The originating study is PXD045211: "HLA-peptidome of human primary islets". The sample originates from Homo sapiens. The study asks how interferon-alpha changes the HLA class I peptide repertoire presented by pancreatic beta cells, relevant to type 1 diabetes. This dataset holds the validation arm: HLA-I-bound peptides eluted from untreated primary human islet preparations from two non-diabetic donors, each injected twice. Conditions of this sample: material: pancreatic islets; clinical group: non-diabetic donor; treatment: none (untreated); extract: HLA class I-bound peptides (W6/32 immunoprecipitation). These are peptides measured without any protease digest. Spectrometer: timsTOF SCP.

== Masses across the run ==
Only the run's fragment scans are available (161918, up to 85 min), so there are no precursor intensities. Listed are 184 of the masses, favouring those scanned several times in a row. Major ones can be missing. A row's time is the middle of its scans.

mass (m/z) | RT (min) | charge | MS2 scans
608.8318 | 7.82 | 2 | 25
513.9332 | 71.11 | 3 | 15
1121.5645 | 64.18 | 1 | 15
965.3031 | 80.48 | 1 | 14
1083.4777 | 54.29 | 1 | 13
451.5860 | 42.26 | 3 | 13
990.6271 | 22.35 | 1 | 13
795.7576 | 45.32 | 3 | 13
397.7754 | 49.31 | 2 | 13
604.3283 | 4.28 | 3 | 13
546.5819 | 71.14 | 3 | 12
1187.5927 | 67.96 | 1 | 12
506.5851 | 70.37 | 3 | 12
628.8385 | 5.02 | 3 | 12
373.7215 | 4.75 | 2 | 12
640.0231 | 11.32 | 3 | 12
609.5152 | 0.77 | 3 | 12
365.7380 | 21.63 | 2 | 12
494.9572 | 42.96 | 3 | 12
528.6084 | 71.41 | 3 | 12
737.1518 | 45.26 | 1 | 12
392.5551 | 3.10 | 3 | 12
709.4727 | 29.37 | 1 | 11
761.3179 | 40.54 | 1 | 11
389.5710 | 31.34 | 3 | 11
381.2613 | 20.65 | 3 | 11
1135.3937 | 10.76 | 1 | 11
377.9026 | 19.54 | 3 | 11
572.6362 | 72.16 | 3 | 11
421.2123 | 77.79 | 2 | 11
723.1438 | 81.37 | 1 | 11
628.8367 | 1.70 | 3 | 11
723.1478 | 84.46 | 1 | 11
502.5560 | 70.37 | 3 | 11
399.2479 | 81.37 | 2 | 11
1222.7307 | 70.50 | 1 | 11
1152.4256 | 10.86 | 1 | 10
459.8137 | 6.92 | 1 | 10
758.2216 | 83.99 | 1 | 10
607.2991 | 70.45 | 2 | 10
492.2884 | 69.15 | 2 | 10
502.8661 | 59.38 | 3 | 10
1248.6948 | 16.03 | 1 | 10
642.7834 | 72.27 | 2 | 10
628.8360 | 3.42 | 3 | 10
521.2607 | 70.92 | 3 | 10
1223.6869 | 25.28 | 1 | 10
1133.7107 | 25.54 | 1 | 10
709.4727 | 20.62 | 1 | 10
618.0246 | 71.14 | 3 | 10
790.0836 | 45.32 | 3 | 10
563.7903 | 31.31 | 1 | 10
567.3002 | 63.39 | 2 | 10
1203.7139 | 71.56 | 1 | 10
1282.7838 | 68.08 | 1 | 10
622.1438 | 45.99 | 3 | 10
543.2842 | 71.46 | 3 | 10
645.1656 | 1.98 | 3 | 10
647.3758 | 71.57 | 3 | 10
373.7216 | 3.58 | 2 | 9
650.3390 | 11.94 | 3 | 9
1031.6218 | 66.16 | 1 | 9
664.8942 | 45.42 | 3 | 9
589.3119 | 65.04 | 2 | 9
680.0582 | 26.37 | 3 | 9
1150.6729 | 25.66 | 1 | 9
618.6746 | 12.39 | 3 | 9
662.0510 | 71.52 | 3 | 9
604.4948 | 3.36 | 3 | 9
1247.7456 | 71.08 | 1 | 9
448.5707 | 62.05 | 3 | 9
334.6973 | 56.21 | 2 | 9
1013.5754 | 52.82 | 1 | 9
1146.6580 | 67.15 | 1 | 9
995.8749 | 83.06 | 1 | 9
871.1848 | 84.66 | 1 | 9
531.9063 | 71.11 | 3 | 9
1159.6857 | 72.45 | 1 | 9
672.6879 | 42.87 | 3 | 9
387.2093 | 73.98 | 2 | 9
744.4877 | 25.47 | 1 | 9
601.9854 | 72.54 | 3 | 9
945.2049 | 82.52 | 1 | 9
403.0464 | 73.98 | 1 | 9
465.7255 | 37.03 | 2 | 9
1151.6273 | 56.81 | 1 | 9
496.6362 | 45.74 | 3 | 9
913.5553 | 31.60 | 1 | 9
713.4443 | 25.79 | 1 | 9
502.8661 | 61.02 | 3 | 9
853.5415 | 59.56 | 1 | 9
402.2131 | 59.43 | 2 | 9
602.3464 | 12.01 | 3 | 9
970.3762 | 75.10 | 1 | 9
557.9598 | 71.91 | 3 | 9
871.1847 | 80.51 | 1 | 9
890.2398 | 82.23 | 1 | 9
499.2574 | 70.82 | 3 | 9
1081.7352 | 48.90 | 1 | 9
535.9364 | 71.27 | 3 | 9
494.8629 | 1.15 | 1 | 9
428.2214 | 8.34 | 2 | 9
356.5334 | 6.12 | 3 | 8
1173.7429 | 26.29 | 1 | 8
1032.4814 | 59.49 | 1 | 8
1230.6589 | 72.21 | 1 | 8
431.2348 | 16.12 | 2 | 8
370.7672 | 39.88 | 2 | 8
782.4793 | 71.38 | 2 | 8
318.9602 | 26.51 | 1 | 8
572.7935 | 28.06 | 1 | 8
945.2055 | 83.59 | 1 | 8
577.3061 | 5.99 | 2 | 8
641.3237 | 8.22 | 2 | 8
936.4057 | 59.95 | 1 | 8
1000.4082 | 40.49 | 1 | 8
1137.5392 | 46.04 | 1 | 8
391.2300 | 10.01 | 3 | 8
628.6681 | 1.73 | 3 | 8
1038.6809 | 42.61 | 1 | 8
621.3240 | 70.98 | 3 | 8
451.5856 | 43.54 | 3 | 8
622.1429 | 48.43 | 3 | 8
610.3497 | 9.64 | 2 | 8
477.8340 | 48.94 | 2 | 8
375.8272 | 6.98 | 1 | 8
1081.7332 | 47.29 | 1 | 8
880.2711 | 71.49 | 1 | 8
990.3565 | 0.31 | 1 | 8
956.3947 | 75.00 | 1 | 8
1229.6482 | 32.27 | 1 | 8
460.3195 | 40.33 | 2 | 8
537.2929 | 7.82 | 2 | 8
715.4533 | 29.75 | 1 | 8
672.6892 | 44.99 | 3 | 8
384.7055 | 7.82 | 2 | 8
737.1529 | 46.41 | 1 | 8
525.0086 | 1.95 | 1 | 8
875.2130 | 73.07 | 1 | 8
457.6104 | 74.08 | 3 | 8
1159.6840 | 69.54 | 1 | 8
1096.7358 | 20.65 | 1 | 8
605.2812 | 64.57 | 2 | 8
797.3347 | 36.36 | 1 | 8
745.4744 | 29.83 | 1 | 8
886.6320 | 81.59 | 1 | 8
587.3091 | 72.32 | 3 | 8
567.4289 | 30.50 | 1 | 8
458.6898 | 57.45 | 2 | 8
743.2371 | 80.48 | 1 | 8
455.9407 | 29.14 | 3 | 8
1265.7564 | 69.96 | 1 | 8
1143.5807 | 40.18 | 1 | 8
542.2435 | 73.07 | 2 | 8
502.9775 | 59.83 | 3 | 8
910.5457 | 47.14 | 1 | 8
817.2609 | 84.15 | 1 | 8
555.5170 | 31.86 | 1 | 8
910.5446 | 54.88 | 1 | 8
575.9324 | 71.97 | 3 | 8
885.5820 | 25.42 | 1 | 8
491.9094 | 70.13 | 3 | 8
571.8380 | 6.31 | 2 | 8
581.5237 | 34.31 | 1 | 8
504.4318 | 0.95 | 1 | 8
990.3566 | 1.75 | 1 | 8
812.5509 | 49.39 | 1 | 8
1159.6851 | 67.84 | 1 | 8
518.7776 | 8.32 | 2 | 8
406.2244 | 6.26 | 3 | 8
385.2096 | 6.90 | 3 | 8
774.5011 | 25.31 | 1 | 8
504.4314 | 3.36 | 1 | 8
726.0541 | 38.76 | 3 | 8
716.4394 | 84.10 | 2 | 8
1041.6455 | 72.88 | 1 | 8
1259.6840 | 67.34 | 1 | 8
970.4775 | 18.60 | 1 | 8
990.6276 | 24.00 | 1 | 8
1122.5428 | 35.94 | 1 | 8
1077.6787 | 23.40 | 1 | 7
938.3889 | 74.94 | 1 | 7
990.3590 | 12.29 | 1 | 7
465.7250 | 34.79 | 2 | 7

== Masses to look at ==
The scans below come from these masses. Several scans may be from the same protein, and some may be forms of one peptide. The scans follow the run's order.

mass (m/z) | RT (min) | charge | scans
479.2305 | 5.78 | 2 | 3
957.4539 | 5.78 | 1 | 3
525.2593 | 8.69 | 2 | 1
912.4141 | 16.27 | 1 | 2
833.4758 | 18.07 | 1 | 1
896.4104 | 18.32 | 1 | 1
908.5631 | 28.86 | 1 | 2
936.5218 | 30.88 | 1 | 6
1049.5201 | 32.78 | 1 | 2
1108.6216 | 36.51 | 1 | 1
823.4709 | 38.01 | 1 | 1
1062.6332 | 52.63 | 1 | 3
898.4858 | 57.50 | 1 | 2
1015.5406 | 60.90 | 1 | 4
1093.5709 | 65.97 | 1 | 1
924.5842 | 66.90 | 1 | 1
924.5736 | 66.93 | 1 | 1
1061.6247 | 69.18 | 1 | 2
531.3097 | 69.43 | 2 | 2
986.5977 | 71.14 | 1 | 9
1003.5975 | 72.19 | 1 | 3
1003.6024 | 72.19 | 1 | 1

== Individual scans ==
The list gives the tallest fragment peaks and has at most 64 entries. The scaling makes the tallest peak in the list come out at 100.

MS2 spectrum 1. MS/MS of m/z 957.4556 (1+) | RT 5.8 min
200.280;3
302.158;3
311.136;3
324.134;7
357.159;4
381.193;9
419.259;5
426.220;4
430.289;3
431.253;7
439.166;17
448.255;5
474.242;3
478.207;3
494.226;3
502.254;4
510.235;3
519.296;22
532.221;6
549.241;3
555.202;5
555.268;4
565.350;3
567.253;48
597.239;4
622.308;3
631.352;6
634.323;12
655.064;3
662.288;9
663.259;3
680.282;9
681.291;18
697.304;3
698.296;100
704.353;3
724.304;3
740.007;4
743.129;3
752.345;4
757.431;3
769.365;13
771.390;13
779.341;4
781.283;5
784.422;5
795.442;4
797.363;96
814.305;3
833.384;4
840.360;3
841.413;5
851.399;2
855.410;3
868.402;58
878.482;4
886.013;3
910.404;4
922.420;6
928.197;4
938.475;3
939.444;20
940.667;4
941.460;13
Call: GEHDKMVAA
Certainty: 0.99
Ion assignments:
519.296 → y5
634.323 → y6
771.390 → y7
324.134 → b3
439.166 → b4
567.253 → b5
698.296 → b6
797.363 → b7
868.402 → b8
549.241 → b5-H2O
680.282 → b6-H2O
779.341 → b7-H2O
769.365 → a7
939.444 → prec-H2O
302.158 → int. MVA
381.193 → int. HDK
474.242 → int. DKMV
510.235 → int. EHDK

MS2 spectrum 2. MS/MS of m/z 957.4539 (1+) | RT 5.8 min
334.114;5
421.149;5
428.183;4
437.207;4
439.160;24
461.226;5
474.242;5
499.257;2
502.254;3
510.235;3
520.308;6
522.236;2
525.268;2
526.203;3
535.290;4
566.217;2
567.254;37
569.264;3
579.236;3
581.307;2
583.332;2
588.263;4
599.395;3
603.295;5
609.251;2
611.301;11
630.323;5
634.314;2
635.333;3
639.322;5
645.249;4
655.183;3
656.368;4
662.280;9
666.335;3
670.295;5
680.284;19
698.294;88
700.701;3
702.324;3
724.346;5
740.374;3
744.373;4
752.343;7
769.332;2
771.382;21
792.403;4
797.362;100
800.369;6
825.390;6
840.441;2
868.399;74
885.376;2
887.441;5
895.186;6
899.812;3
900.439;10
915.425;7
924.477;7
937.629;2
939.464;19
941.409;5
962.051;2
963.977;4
The same precursor as scan 1 and at about the same time. Shared peaks include scan 1's b4, b5, b6, b7, b8 and y7.
Call: GEHDKMVAA
Certainty: 0.99
Ion assignments:
771.382 → y7
439.160 → b4
567.254 → b5
698.294 → b6
797.362 → b7
868.399 → b8
421.149 → b4-H2O
680.284 → b6-H2O
670.295 → a6
474.242 → int. DKMV
510.235 → int. EHDK

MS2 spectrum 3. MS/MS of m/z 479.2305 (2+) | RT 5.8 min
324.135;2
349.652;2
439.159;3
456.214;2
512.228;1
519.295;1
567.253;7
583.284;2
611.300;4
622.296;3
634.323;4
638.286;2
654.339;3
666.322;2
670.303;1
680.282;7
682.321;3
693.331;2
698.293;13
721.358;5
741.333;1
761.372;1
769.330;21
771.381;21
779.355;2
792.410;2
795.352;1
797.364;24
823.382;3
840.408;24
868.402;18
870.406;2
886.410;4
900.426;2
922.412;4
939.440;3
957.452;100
Same neutral mass as scan 2, at another charge and at about the same time. Shared peaks include scan 2's b4, b5, b6, b7, b8 and y7.
Call: GEHDKMVAA
Certainty: 0.99
Ion assignments:
519.295 → y5
634.323 → y6
771.381 → y7
900.426 → y8
324.135 → b3
439.159 → b4
567.253 → b5
698.293 → b6
349.652 → b6++
797.364 → b7
868.402 → b8
680.282 → b6-H2O
779.355 → b7-H2O
670.303 → a6
840.408 → a8
957.452 → prec
512.228 → int. HDKM

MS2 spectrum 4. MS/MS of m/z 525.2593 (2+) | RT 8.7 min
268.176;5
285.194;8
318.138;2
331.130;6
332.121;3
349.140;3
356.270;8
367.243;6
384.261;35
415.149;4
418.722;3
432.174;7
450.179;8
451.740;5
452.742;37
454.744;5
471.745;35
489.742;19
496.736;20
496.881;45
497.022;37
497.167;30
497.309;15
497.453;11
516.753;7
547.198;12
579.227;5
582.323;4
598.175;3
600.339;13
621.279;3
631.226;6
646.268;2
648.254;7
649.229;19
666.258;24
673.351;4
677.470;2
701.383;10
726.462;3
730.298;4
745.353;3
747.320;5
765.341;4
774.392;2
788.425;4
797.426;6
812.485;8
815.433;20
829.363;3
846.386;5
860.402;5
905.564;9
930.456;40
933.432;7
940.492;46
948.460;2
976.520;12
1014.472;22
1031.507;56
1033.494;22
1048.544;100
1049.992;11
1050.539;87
Call: GKVVSETNDT
Certainty: 0.99
Ion assignments:
349.140 → y3
450.179 → y4
579.227 → y5
666.258 → y6
765.341 → y7
285.194 → b3
384.261 → b4
600.339 → b6
701.383 → b7
815.433 → b8
930.456 → b9
331.130 → y3-H2O
432.174 → y4-H2O
648.254 → y6-H2O
649.229 → y6-NH3
747.320 → y7-H2O
846.386 → y8-H2O
367.243 → b4-NH3
582.323 → b6-H2O
797.426 → b8-H2O
356.270 → a4
516.753 → prec-NH3++

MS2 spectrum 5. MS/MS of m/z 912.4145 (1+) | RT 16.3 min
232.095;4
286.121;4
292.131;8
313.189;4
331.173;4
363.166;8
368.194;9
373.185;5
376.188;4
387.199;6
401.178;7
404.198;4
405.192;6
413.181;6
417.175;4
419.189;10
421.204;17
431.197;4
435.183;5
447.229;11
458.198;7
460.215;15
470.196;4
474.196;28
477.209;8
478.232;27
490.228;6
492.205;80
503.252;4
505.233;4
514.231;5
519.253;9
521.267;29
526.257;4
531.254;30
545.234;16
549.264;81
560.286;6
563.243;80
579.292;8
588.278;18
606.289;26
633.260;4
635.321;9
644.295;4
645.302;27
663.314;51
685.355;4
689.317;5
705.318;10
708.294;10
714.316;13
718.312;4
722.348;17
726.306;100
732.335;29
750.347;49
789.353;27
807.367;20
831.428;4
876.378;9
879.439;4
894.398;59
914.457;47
Call: SVYAGAGGSGS
Certainty: 0.99
Ion assignments:
435.183 → y6
492.205 → y7
563.243 → y8
726.306 → y9
421.204 → b4
478.232 → b5
549.264 → b6
606.289 → b7
663.314 → b8
750.347 → b9
807.367 → b10
232.095 → y3-H2O
417.175 → y6-H2O
474.196 → y7-H2O
545.234 → y8-H2O
708.294 → y9-H2O
460.215 → b5-H2O
531.254 → b6-H2O
588.278 → b7-H2O
645.302 → b8-H2O
732.335 → b9-H2O
789.353 → b10-H2O
521.267 → a6
635.321 → a8
722.348 → a9
894.398 → prec-H2O
292.131 → int. YAG
363.166 → int. YAGA

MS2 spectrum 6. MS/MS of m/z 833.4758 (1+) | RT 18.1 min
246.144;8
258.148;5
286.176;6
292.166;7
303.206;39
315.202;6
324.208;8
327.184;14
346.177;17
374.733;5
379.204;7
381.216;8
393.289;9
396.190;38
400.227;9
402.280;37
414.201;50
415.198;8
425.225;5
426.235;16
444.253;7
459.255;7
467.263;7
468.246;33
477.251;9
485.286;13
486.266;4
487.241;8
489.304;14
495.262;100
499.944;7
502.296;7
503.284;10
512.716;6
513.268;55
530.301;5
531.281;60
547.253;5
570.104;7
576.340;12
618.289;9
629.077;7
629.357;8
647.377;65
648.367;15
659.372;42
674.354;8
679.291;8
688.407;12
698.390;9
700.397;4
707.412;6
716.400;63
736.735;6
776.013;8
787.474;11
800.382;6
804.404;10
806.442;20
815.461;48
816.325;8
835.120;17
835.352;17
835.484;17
Call: SVASSVKGV
Certainty: 0.99
Ion assignments:
303.206 → y3
402.280 → y4
489.304 → y5
576.340 → y6
647.377 → y7
258.148 → b3
531.281 → b6
659.372 → b7
716.400 → b8
629.357 → y7-H2O
414.201 → b5-H2O
513.268 → b6-H2O
698.390 → b8-H2O
503.284 → a6
688.407 → a8
815.461 → prec-H2O
315.202 → int. SVK
415.198 → b5-H2O 13C

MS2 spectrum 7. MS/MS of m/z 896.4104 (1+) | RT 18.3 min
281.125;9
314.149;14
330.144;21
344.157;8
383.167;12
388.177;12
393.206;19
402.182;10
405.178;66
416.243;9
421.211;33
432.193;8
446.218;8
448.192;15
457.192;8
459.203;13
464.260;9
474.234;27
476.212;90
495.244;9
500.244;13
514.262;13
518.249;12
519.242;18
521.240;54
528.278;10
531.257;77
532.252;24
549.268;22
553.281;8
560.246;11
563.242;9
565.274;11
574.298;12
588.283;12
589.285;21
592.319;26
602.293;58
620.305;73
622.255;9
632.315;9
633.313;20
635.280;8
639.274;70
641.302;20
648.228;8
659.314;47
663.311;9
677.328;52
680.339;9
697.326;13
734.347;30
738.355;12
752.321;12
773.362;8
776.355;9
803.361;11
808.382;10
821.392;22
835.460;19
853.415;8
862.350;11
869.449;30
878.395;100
Call: ASVYAGAGGSG
Certainty: 0.98
Ion assignments:
405.178 → y6
476.212 → y7
639.274 → y8
738.355 → y9
421.211 → b4
549.268 → b6
620.305 → b7
677.328 → b8
734.347 → b9
821.392 → b10
330.144 → y5-H2O
474.234 → b5-H2O
531.257 → b6-H2O
602.293 → b7-H2O
659.314 → b8-H2O
803.361 → b10-H2O
592.319 → a7
878.395 → prec-H2O
532.252 → b6-H2O 13C

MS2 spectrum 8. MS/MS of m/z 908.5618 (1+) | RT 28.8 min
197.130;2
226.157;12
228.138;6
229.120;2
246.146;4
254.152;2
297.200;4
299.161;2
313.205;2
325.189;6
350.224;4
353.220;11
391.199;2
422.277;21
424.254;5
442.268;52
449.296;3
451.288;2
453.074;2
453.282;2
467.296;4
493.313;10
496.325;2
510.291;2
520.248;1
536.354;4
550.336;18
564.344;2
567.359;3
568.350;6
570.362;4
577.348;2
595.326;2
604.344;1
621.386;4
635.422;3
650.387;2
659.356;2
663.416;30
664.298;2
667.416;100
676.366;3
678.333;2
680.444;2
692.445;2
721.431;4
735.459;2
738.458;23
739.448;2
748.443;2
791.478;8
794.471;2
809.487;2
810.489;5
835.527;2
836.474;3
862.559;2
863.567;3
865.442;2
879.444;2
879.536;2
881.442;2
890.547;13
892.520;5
Call: GLAPKPVQV
Certainty: 0.99
Ion assignments:
246.146 → y2
442.268 → y4
570.362 → y5
667.416 → y6
738.458 → y7
467.296 → b5
564.344 → b6
663.416 → b7
791.478 → b8
228.138 → y2-H2O
424.254 → y4-H2O
650.387 → y6-NH3
721.431 → y7-NH3
449.296 → b5-H2O
536.354 → a6
635.422 → a7
890.547 → prec-H2O
197.130 → int. PV
226.157 → int. PK
325.189 → int. PVQ
422.277 → int. PKPV
453.282 → int. KPVQ
550.336 → int. PKPVQ

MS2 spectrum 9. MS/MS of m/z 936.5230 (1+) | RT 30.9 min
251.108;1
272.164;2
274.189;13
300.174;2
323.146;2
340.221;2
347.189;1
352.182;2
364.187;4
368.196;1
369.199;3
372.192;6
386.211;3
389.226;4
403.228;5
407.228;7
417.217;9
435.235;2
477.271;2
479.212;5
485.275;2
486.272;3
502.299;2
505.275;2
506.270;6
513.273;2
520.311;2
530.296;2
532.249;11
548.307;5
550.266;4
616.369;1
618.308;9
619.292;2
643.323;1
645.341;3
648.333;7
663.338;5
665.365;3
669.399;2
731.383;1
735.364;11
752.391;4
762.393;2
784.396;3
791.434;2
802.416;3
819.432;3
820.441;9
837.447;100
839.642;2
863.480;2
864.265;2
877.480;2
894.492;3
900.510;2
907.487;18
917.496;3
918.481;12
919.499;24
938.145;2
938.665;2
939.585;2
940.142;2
Call: LASYLDRV
Certainty: 0.99
Ion assignments:
274.189 → y2
389.226 → y3
502.299 → y4
665.365 → y5
752.391 → y6
272.164 → b3
435.235 → b4
548.307 → b5
663.338 → b6
819.432 → b7
485.275 → y4-NH3
648.333 → y5-NH3
735.364 → y6-NH3
417.217 → b4-H2O
530.296 → b5-H2O
645.341 → b6-H2O
802.416 → b7-NH3
407.228 → a4
520.311 → a5
791.434 → a7
918.481 → prec-H2O
919.499 → prec-NH3
364.187 → int. SYL
479.212 → int. SYLD

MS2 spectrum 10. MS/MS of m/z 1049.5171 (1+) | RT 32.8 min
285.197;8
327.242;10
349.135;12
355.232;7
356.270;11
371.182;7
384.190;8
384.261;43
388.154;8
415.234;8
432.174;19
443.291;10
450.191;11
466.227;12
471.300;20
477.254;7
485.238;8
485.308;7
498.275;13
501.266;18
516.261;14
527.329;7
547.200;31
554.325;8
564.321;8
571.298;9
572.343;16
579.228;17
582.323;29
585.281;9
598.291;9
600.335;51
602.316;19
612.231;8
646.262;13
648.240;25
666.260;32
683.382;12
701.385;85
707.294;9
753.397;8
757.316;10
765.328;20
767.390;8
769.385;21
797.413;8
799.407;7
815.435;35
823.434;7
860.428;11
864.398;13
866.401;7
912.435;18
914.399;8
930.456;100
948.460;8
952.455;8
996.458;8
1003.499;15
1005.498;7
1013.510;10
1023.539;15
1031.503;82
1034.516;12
Same neutral mass as scan 4, in a different charge state, but 24 min later. Recurring here: scan 4's b6, b7, b8, b9, y3, y5, y6 and y7.
Call: GKVVSETNDT
Certainty: 0.99
Ion assignments:
349.135 → y3
450.191 → y4
579.228 → y5
666.260 → y6
765.328 → y7
864.398 → y8
285.197 → b3
384.261 → b4
471.300 → b5
600.335 → b6
701.385 → b7
815.435 → b8
930.456 → b9
432.174 → y4-H2O
648.240 → y6-H2O
582.323 → b6-H2O
683.382 → b7-H2O
797.413 → b8-H2O
912.435 → b9-H2O
356.270 → a4
572.343 → a6
1031.503 → prec-H2O
327.242 → int. KVV

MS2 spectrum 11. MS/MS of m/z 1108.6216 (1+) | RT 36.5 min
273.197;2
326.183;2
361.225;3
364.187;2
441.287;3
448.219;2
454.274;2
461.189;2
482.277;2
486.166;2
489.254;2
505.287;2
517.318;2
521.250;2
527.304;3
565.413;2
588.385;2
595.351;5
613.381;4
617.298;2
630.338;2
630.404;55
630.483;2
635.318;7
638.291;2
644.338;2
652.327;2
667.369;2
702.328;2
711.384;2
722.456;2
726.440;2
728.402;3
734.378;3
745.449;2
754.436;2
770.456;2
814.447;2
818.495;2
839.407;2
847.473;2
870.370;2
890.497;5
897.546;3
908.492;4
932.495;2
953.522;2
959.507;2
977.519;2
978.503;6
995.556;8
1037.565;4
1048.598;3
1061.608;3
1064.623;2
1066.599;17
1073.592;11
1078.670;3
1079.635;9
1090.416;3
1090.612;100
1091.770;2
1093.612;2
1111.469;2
Call: SYLDRVRSL
Certainty: 0.99
Ion assignments:
630.404 → y5
745.449 → y6
364.187 → b3
635.318 → b5
734.378 → b6
890.497 → b7
977.519 → b8
613.381 → y5-NH3
728.402 → y6-NH3
617.298 → b5-H2O
959.507 → b8-H2O
1090.612 → prec-H2O
527.304 → int. DRVR

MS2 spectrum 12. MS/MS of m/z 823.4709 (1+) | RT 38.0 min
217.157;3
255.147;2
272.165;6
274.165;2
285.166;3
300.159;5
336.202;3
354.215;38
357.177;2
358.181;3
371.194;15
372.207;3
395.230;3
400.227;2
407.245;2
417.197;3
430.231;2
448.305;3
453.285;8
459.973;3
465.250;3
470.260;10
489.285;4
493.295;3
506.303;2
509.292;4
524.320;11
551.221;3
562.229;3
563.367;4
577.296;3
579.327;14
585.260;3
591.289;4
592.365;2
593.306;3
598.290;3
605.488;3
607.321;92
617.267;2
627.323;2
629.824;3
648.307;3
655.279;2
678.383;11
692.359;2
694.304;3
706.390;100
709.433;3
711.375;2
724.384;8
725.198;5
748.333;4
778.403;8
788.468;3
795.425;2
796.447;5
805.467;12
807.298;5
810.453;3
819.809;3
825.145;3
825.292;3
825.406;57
Call: DAIAVHVV
Certainty: 0.95
Ion assignments:
217.157 → y2
354.215 → y3
453.285 → y4
524.320 → y5
300.159 → b3
371.194 → b4
470.260 → b5
607.321 → b6
706.390 → b7
336.202 → y3-H2O
272.165 → a3
579.327 → a6
805.467 → prec-H2O
407.245 → int. AVHV

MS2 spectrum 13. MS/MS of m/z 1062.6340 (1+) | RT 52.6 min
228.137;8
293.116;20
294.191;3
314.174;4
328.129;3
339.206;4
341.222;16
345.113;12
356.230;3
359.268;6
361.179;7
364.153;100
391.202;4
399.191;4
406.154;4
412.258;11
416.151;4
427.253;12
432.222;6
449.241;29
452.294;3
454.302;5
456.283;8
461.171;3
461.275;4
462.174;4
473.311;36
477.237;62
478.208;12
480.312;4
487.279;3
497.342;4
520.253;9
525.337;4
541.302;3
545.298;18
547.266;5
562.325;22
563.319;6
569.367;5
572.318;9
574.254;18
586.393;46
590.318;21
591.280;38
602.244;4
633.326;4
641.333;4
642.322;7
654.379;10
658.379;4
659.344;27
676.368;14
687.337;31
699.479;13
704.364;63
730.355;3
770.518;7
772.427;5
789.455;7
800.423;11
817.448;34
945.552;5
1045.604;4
Call: YEALLNIKV
Certainty: 0.99
Ion assignments:
359.268 → y3
473.311 → y4
586.393 → y5
699.479 → y6
770.518 → y7
293.116 → b2
364.153 → b3
477.237 → b4
590.318 → b5
704.364 → b6
817.448 → b7
945.552 → b8
456.283 → y4-NH3
569.367 → y5-NH3
572.318 → b5-H2O
687.337 → b6-NH3
800.423 → b7-NH3
449.241 → a4
562.325 → a5
676.368 → a6
789.455 → a7
1045.604 → prec-NH3
228.137 → int. LN
314.174 → int. EAL
341.222 → int. LLN
356.230 → int. NIK
412.258 → int. ALLN
427.253 → int. EALL
454.302 → int. LLNI
563.319 → a5 13C

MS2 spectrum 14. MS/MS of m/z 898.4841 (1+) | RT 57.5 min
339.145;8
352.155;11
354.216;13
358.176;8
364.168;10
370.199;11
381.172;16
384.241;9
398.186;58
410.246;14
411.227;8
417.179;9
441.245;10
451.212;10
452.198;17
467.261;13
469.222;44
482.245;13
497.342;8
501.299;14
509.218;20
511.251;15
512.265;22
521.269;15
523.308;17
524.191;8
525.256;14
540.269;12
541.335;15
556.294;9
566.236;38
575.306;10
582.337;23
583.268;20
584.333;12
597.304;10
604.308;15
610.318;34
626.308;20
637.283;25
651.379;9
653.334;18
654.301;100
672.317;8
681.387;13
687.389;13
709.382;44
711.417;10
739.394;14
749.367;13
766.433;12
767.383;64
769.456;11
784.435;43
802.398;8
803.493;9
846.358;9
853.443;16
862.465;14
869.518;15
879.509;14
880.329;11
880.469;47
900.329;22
Call: NPWAGGALI
Certainty: 0.99
Ion assignments:
501.299 → y6
687.389 → y7
784.435 → y8
398.186 → b3
469.222 → b4
583.268 → b6
654.301 → b7
767.383 → b8
451.212 → b4-H2O
452.198 → b4-NH3
509.218 → b5-NH3
566.236 → b6-NH3
637.283 → b7-NH3
749.367 → b8-H2O
370.199 → a3
626.308 → a7
739.394 → a8
880.469 → prec-H2O

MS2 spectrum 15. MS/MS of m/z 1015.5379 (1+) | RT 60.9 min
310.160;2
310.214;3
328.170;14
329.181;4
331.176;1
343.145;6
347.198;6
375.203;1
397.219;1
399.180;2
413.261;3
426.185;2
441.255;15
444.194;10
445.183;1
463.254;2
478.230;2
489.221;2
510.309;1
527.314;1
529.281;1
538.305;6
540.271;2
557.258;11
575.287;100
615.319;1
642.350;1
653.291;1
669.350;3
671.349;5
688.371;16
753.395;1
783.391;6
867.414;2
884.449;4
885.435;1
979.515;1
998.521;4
Call: MPVIPMNTI
Certainty: 0.99
Ion assignments:
347.198 → y3
478.230 → y4
575.287 → y5
688.371 → y6
328.170 → b3
441.255 → b4
538.305 → b5
669.350 → b6
783.391 → b7
884.449 → b8
329.181 → y3-H2O
671.349 → y6-NH3
867.414 → b8-NH3
413.261 → a4
510.309 → a5
998.521 → prec-NH3
310.214 → int. PVI
343.145 → int. PMN
444.194 → int. PMNT

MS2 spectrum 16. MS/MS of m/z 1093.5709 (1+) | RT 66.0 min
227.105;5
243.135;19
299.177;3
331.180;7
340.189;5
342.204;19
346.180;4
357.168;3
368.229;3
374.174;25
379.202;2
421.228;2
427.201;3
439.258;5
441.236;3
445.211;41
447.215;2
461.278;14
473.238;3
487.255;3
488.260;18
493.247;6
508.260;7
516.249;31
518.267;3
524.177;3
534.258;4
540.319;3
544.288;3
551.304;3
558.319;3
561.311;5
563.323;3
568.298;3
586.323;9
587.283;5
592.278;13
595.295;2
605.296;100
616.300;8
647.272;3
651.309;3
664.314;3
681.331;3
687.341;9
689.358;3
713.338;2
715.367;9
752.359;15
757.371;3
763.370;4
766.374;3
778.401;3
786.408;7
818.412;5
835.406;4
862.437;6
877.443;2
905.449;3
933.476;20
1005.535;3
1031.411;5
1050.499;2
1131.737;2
Call: LEVFPEFAAA
Certainty: 0.99
Ion assignments:
379.202 → y4
605.296 → y6
752.359 → y7
243.135 → b2
342.204 → b3
586.323 → b5
715.367 → b6
862.437 → b7
933.476 → b8
587.283 → y6-H2O
227.105 → int. PE
374.174 → int. FPE
445.211 → int. PEFA
473.238 → int. EVFP
516.249 → int. PEFAA

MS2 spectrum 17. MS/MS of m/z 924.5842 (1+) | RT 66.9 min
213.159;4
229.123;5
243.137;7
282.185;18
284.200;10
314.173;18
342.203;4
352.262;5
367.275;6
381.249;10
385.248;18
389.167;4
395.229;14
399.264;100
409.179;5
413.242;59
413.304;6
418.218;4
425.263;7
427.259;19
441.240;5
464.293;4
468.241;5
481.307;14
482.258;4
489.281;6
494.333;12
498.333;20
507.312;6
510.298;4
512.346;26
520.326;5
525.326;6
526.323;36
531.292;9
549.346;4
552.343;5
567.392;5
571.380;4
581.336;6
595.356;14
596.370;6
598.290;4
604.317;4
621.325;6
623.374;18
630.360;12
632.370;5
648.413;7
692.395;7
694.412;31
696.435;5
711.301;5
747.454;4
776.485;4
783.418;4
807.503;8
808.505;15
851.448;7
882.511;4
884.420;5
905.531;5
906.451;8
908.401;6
Call: VLAELPALV
Certainty: 0.99
Ion assignments:
399.264 → y4
512.346 → y5
213.159 → b2
284.200 → b3
413.242 → b4
526.323 → b5
623.374 → b6
694.412 → b7
807.503 → b8
381.249 → y4-H2O
395.229 → b4-H2O
385.248 → a4
498.333 → a5
243.137 → int. EL
282.185 → int. LPA
314.173 → int. LAE
427.259 → int. LAEL

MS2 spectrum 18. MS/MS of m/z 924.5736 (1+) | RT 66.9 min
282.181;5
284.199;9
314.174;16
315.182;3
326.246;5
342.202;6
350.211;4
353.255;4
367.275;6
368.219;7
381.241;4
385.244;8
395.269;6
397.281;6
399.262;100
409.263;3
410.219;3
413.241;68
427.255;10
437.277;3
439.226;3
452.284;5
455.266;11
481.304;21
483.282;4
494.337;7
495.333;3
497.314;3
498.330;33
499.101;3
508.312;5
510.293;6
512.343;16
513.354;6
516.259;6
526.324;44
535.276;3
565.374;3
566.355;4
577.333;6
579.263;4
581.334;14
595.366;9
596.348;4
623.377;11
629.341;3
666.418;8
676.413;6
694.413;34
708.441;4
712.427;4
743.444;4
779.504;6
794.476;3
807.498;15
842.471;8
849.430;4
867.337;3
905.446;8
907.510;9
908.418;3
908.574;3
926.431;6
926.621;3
Same precursor as scan 17 and at about the same time. Shared peaks include scan 17's b3, b4, b5, b6, b7, b8, y4 and y5.
Call: VLAELPALV
Certainty: 0.99
Ion assignments:
399.262 → y4
512.343 → y5
712.427 → y7
284.199 → b3
413.241 → b4
526.324 → b5
623.377 → b6
694.413 → b7
807.498 → b8
508.312 → b5-H2O
676.413 → b7-H2O
385.244 → a4
498.330 → a5
666.418 → a7
779.504 → a8
282.181 → int. LPA
314.174 → int. LAE
395.269 → int. LPAL
427.255 → int. LAEL
315.182 → int. LAE 13C
513.354 → y5 13C

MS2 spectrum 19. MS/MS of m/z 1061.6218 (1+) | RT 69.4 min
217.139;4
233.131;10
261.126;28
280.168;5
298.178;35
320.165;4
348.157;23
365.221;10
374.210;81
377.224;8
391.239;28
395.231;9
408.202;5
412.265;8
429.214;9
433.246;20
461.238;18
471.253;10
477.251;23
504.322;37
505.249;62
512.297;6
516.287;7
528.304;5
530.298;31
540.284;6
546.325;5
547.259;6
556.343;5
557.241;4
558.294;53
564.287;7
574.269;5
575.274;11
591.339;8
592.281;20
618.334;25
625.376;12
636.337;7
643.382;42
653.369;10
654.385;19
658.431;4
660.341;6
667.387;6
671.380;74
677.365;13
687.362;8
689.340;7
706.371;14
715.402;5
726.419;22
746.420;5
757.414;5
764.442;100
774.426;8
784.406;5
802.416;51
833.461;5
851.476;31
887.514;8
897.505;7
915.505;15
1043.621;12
Call: PLSPYLMLK
Certainty: 0.99
Ion assignments:
391.239 → y3
504.322 → y4
667.387 → y5
764.442 → y6
851.476 → y7
298.178 → b3
395.231 → b4
558.294 → b5
671.380 → b6
802.416 → b7
915.505 → b8
833.461 → y7-H2O
377.224 → b4-H2O
540.284 → b5-H2O
653.369 → b6-H2O
784.406 → b7-H2O
530.298 → a5
643.382 → a6
774.426 → a7
887.514 → a8
233.131 → int. PY-CO
261.126 → int. PY
348.157 → int. SPY
374.210 → int. PYL
408.202 → int. YLM
461.238 → int. LSPY
505.249 → int. PYLM
618.334 → int. PYLML

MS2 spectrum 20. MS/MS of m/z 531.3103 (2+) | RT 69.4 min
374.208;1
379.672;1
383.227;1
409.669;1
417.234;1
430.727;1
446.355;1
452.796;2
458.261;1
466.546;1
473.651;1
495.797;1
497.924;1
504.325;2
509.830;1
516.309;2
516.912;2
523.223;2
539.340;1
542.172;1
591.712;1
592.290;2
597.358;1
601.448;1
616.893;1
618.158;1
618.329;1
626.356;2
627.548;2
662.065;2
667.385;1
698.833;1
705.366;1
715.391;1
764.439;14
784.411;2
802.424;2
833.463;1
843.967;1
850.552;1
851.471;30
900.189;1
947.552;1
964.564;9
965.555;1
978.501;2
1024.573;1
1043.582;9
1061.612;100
Same neutral mass as scan 19, in a different charge state and at about the same time. Shared peaks include that scan's b7, y4, y5, y6 and y7.
Call: PLSPYLMLK
Certainty: 0.99
Ion assignments:
504.325 → y4
667.385 → y5
764.439 → y6
851.471 → y7
964.564 → y8
802.424 → b7
374.208 → y3-NH3
833.463 → y7-H2O
417.234 → y7-H2O++
947.552 → y8-NH3
784.411 → b7-H2O
1061.612 → prec
618.329 → int. PYLML
965.555 → y8 13C

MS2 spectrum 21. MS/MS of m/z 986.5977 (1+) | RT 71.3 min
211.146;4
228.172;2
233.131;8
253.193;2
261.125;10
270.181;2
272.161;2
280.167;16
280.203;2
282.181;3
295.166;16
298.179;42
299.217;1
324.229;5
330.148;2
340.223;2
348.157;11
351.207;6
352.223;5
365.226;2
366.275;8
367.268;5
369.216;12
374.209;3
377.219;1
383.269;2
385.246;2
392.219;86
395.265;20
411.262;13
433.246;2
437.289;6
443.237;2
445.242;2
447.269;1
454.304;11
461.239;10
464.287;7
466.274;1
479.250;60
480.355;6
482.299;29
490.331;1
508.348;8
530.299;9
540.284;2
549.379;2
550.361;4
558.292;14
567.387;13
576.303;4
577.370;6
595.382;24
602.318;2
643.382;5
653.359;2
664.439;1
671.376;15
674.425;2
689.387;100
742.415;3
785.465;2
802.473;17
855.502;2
Call: ALLPLSPYL
Certainty: 0.99
Ion assignments:
295.166 → y2
392.219 → y3
479.250 → y4
689.387 → y6
802.473 → y7
395.265 → b4
508.348 → b5
595.382 → b6
855.502 → b8
374.209 → y3-H2O
461.239 → y4-H2O
671.376 → y6-H2O
577.370 → b6-H2O
674.425 → b7-H2O
367.268 → a4
480.355 → a5
567.387 → a6
211.146 → int. LP
233.131 → int. PY-CO
261.125 → int. PY
280.167 → int. PLS-H2O
298.179 → int. PLS
324.229 → int. LLP
330.148 → int. SPY-H2O
348.157 → int. SPY
411.262 → int. LPLS
558.292 → int. PLSPY

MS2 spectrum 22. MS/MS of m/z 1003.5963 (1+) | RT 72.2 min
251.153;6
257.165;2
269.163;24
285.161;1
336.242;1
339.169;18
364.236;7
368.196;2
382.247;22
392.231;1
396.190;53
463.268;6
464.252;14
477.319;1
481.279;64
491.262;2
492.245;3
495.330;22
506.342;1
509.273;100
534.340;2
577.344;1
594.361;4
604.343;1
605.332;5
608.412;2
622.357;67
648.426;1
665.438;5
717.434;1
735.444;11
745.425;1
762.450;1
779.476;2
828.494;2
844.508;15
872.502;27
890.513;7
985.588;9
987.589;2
Call: (pyro)-QLNGILLHL
Certainty: 0.99
Ion assignments:
269.163 → y2
382.247 → y3
495.330 → y4
608.412 → y5
665.438 → y6
779.476 → y7
339.169 → b3
396.190 → b4
509.273 → b5
622.357 → b6
735.444 → b7
872.502 → b8
251.153 → y2-H2O
364.236 → y3-H2O
477.319 → y4-H2O
762.450 → y7-NH3
491.262 → b5-H2O
492.245 → b5-NH3
604.343 → b6-H2O
605.332 → b6-NH3
717.434 → b7-H2O
368.196 → a4
481.279 → a5
594.361 → a6
844.508 → a8
985.588 → prec-H2O
285.161 → int. LNG

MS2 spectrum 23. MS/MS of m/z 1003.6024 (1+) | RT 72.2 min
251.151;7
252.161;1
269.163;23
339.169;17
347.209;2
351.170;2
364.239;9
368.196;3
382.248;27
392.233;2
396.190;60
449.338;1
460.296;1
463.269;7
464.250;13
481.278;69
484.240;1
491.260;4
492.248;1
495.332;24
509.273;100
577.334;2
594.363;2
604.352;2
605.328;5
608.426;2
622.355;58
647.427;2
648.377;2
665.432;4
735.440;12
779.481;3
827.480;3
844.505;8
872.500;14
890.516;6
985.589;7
Same precursor as scan 22 and at about the same time. The peaks in common include that scan's b7, b8, y2, y3, y4, y5, y6 and y7.
Call: (pyro)-QLNGILLHL
Certainty: 0.99
Ion assignments:
269.163 → y2
382.248 → y3
495.332 → y4
608.426 → y5
665.432 → y6
779.481 → y7
339.169 → b3
396.190 → b4
509.273 → b5
622.355 → b6
735.440 → b7
872.500 → b8
251.151 → y2-H2O
364.239 → y3-H2O
491.260 → b5-H2O
492.248 → b5-NH3
604.352 → b6-H2O
605.328 → b6-NH3
368.196 → a4
481.278 → a5
594.363 → a6
844.505 → a8
985.589 → prec-H2O

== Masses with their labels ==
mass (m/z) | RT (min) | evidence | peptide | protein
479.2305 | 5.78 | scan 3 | GEHDKMVAA | SHKBP1
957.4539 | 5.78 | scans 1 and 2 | GEHDKMVAA | SHKBP1
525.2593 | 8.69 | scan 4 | GKVVSETNDT | KRT18 (or a close relative)
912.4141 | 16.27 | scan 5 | SVYAGAGGSGS | KRT18 (or a close relative)
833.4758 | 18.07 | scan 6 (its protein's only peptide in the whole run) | SVASSVKGV | BDH2 (rests on one peptide)
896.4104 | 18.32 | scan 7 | ASVYAGAGGSG | KRT18 (or a close relative)
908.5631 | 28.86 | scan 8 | GLAPKPVQV | NBEAL2
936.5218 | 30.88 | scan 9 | LASYLDRV | KRT18 (or a close relative)
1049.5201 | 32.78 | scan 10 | GKVVSETNDT | KRT18 (or a close relative)
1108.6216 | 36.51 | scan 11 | SYLDRVRSL | KRT18 (or a close relative)
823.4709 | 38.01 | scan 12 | DAIAVHVV | NBEAL2
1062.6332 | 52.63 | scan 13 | YEALLNIKV | KRT18 (or a close relative)
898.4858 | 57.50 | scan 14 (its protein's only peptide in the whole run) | NPWAGGALI | C1S (rests on one peptide)
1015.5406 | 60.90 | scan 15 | MPVIPMNTI | OGT
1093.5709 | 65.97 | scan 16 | LEVFPEFAAA | OGT
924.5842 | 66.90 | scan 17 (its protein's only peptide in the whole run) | VLAELPALV | CAND2 (rests on one peptide)
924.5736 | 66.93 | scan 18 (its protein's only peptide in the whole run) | VLAELPALV | CAND2 (rests on one peptide)
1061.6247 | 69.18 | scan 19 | PLSPYLMLK | VTCN1
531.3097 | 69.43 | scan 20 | PLSPYLMLK | VTCN1
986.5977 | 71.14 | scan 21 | ALLPLSPYL | VTCN1
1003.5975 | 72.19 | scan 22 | (pyro)-QLNGILLHL | KRT18 (or a close relative)
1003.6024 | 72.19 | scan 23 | (pyro)-QLNGILLHL | KRT18 (or a close relative)

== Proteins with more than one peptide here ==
- Scans 4, 5, 7, 9, 10, 11, 13, 22 and 23: 7 peptides of Keratin, type I cytoskeletal 18 (KRT18, P05783). These scans cover residues 33-44, 91-101, 337-345, 363-371 and 416-425 of its 430 residues.
- Scans 8 and 12: 2 peptides of Neurobeachin-like protein 2 (NBEAL2, Q6ZNJ1). These scans cover residues 378-385 and 2540-2548 of its 2754 residues.
- Scans 15 and 16: 2 peptides of UDP-N-acetylglucosamine--peptide N-acetylglucosaminyltransferase 110 kDa subunit (OGT, O15294). These scans cover residues 354-363 and 774-782 of its 1046 residues.
- Scans 19, 20 and 21: 2 peptides of V-set domain-containing T-cell activation inhibitor 1 (VTCN1, Q7Z7D3). These scans cover residues 271-282 of its 282 residues.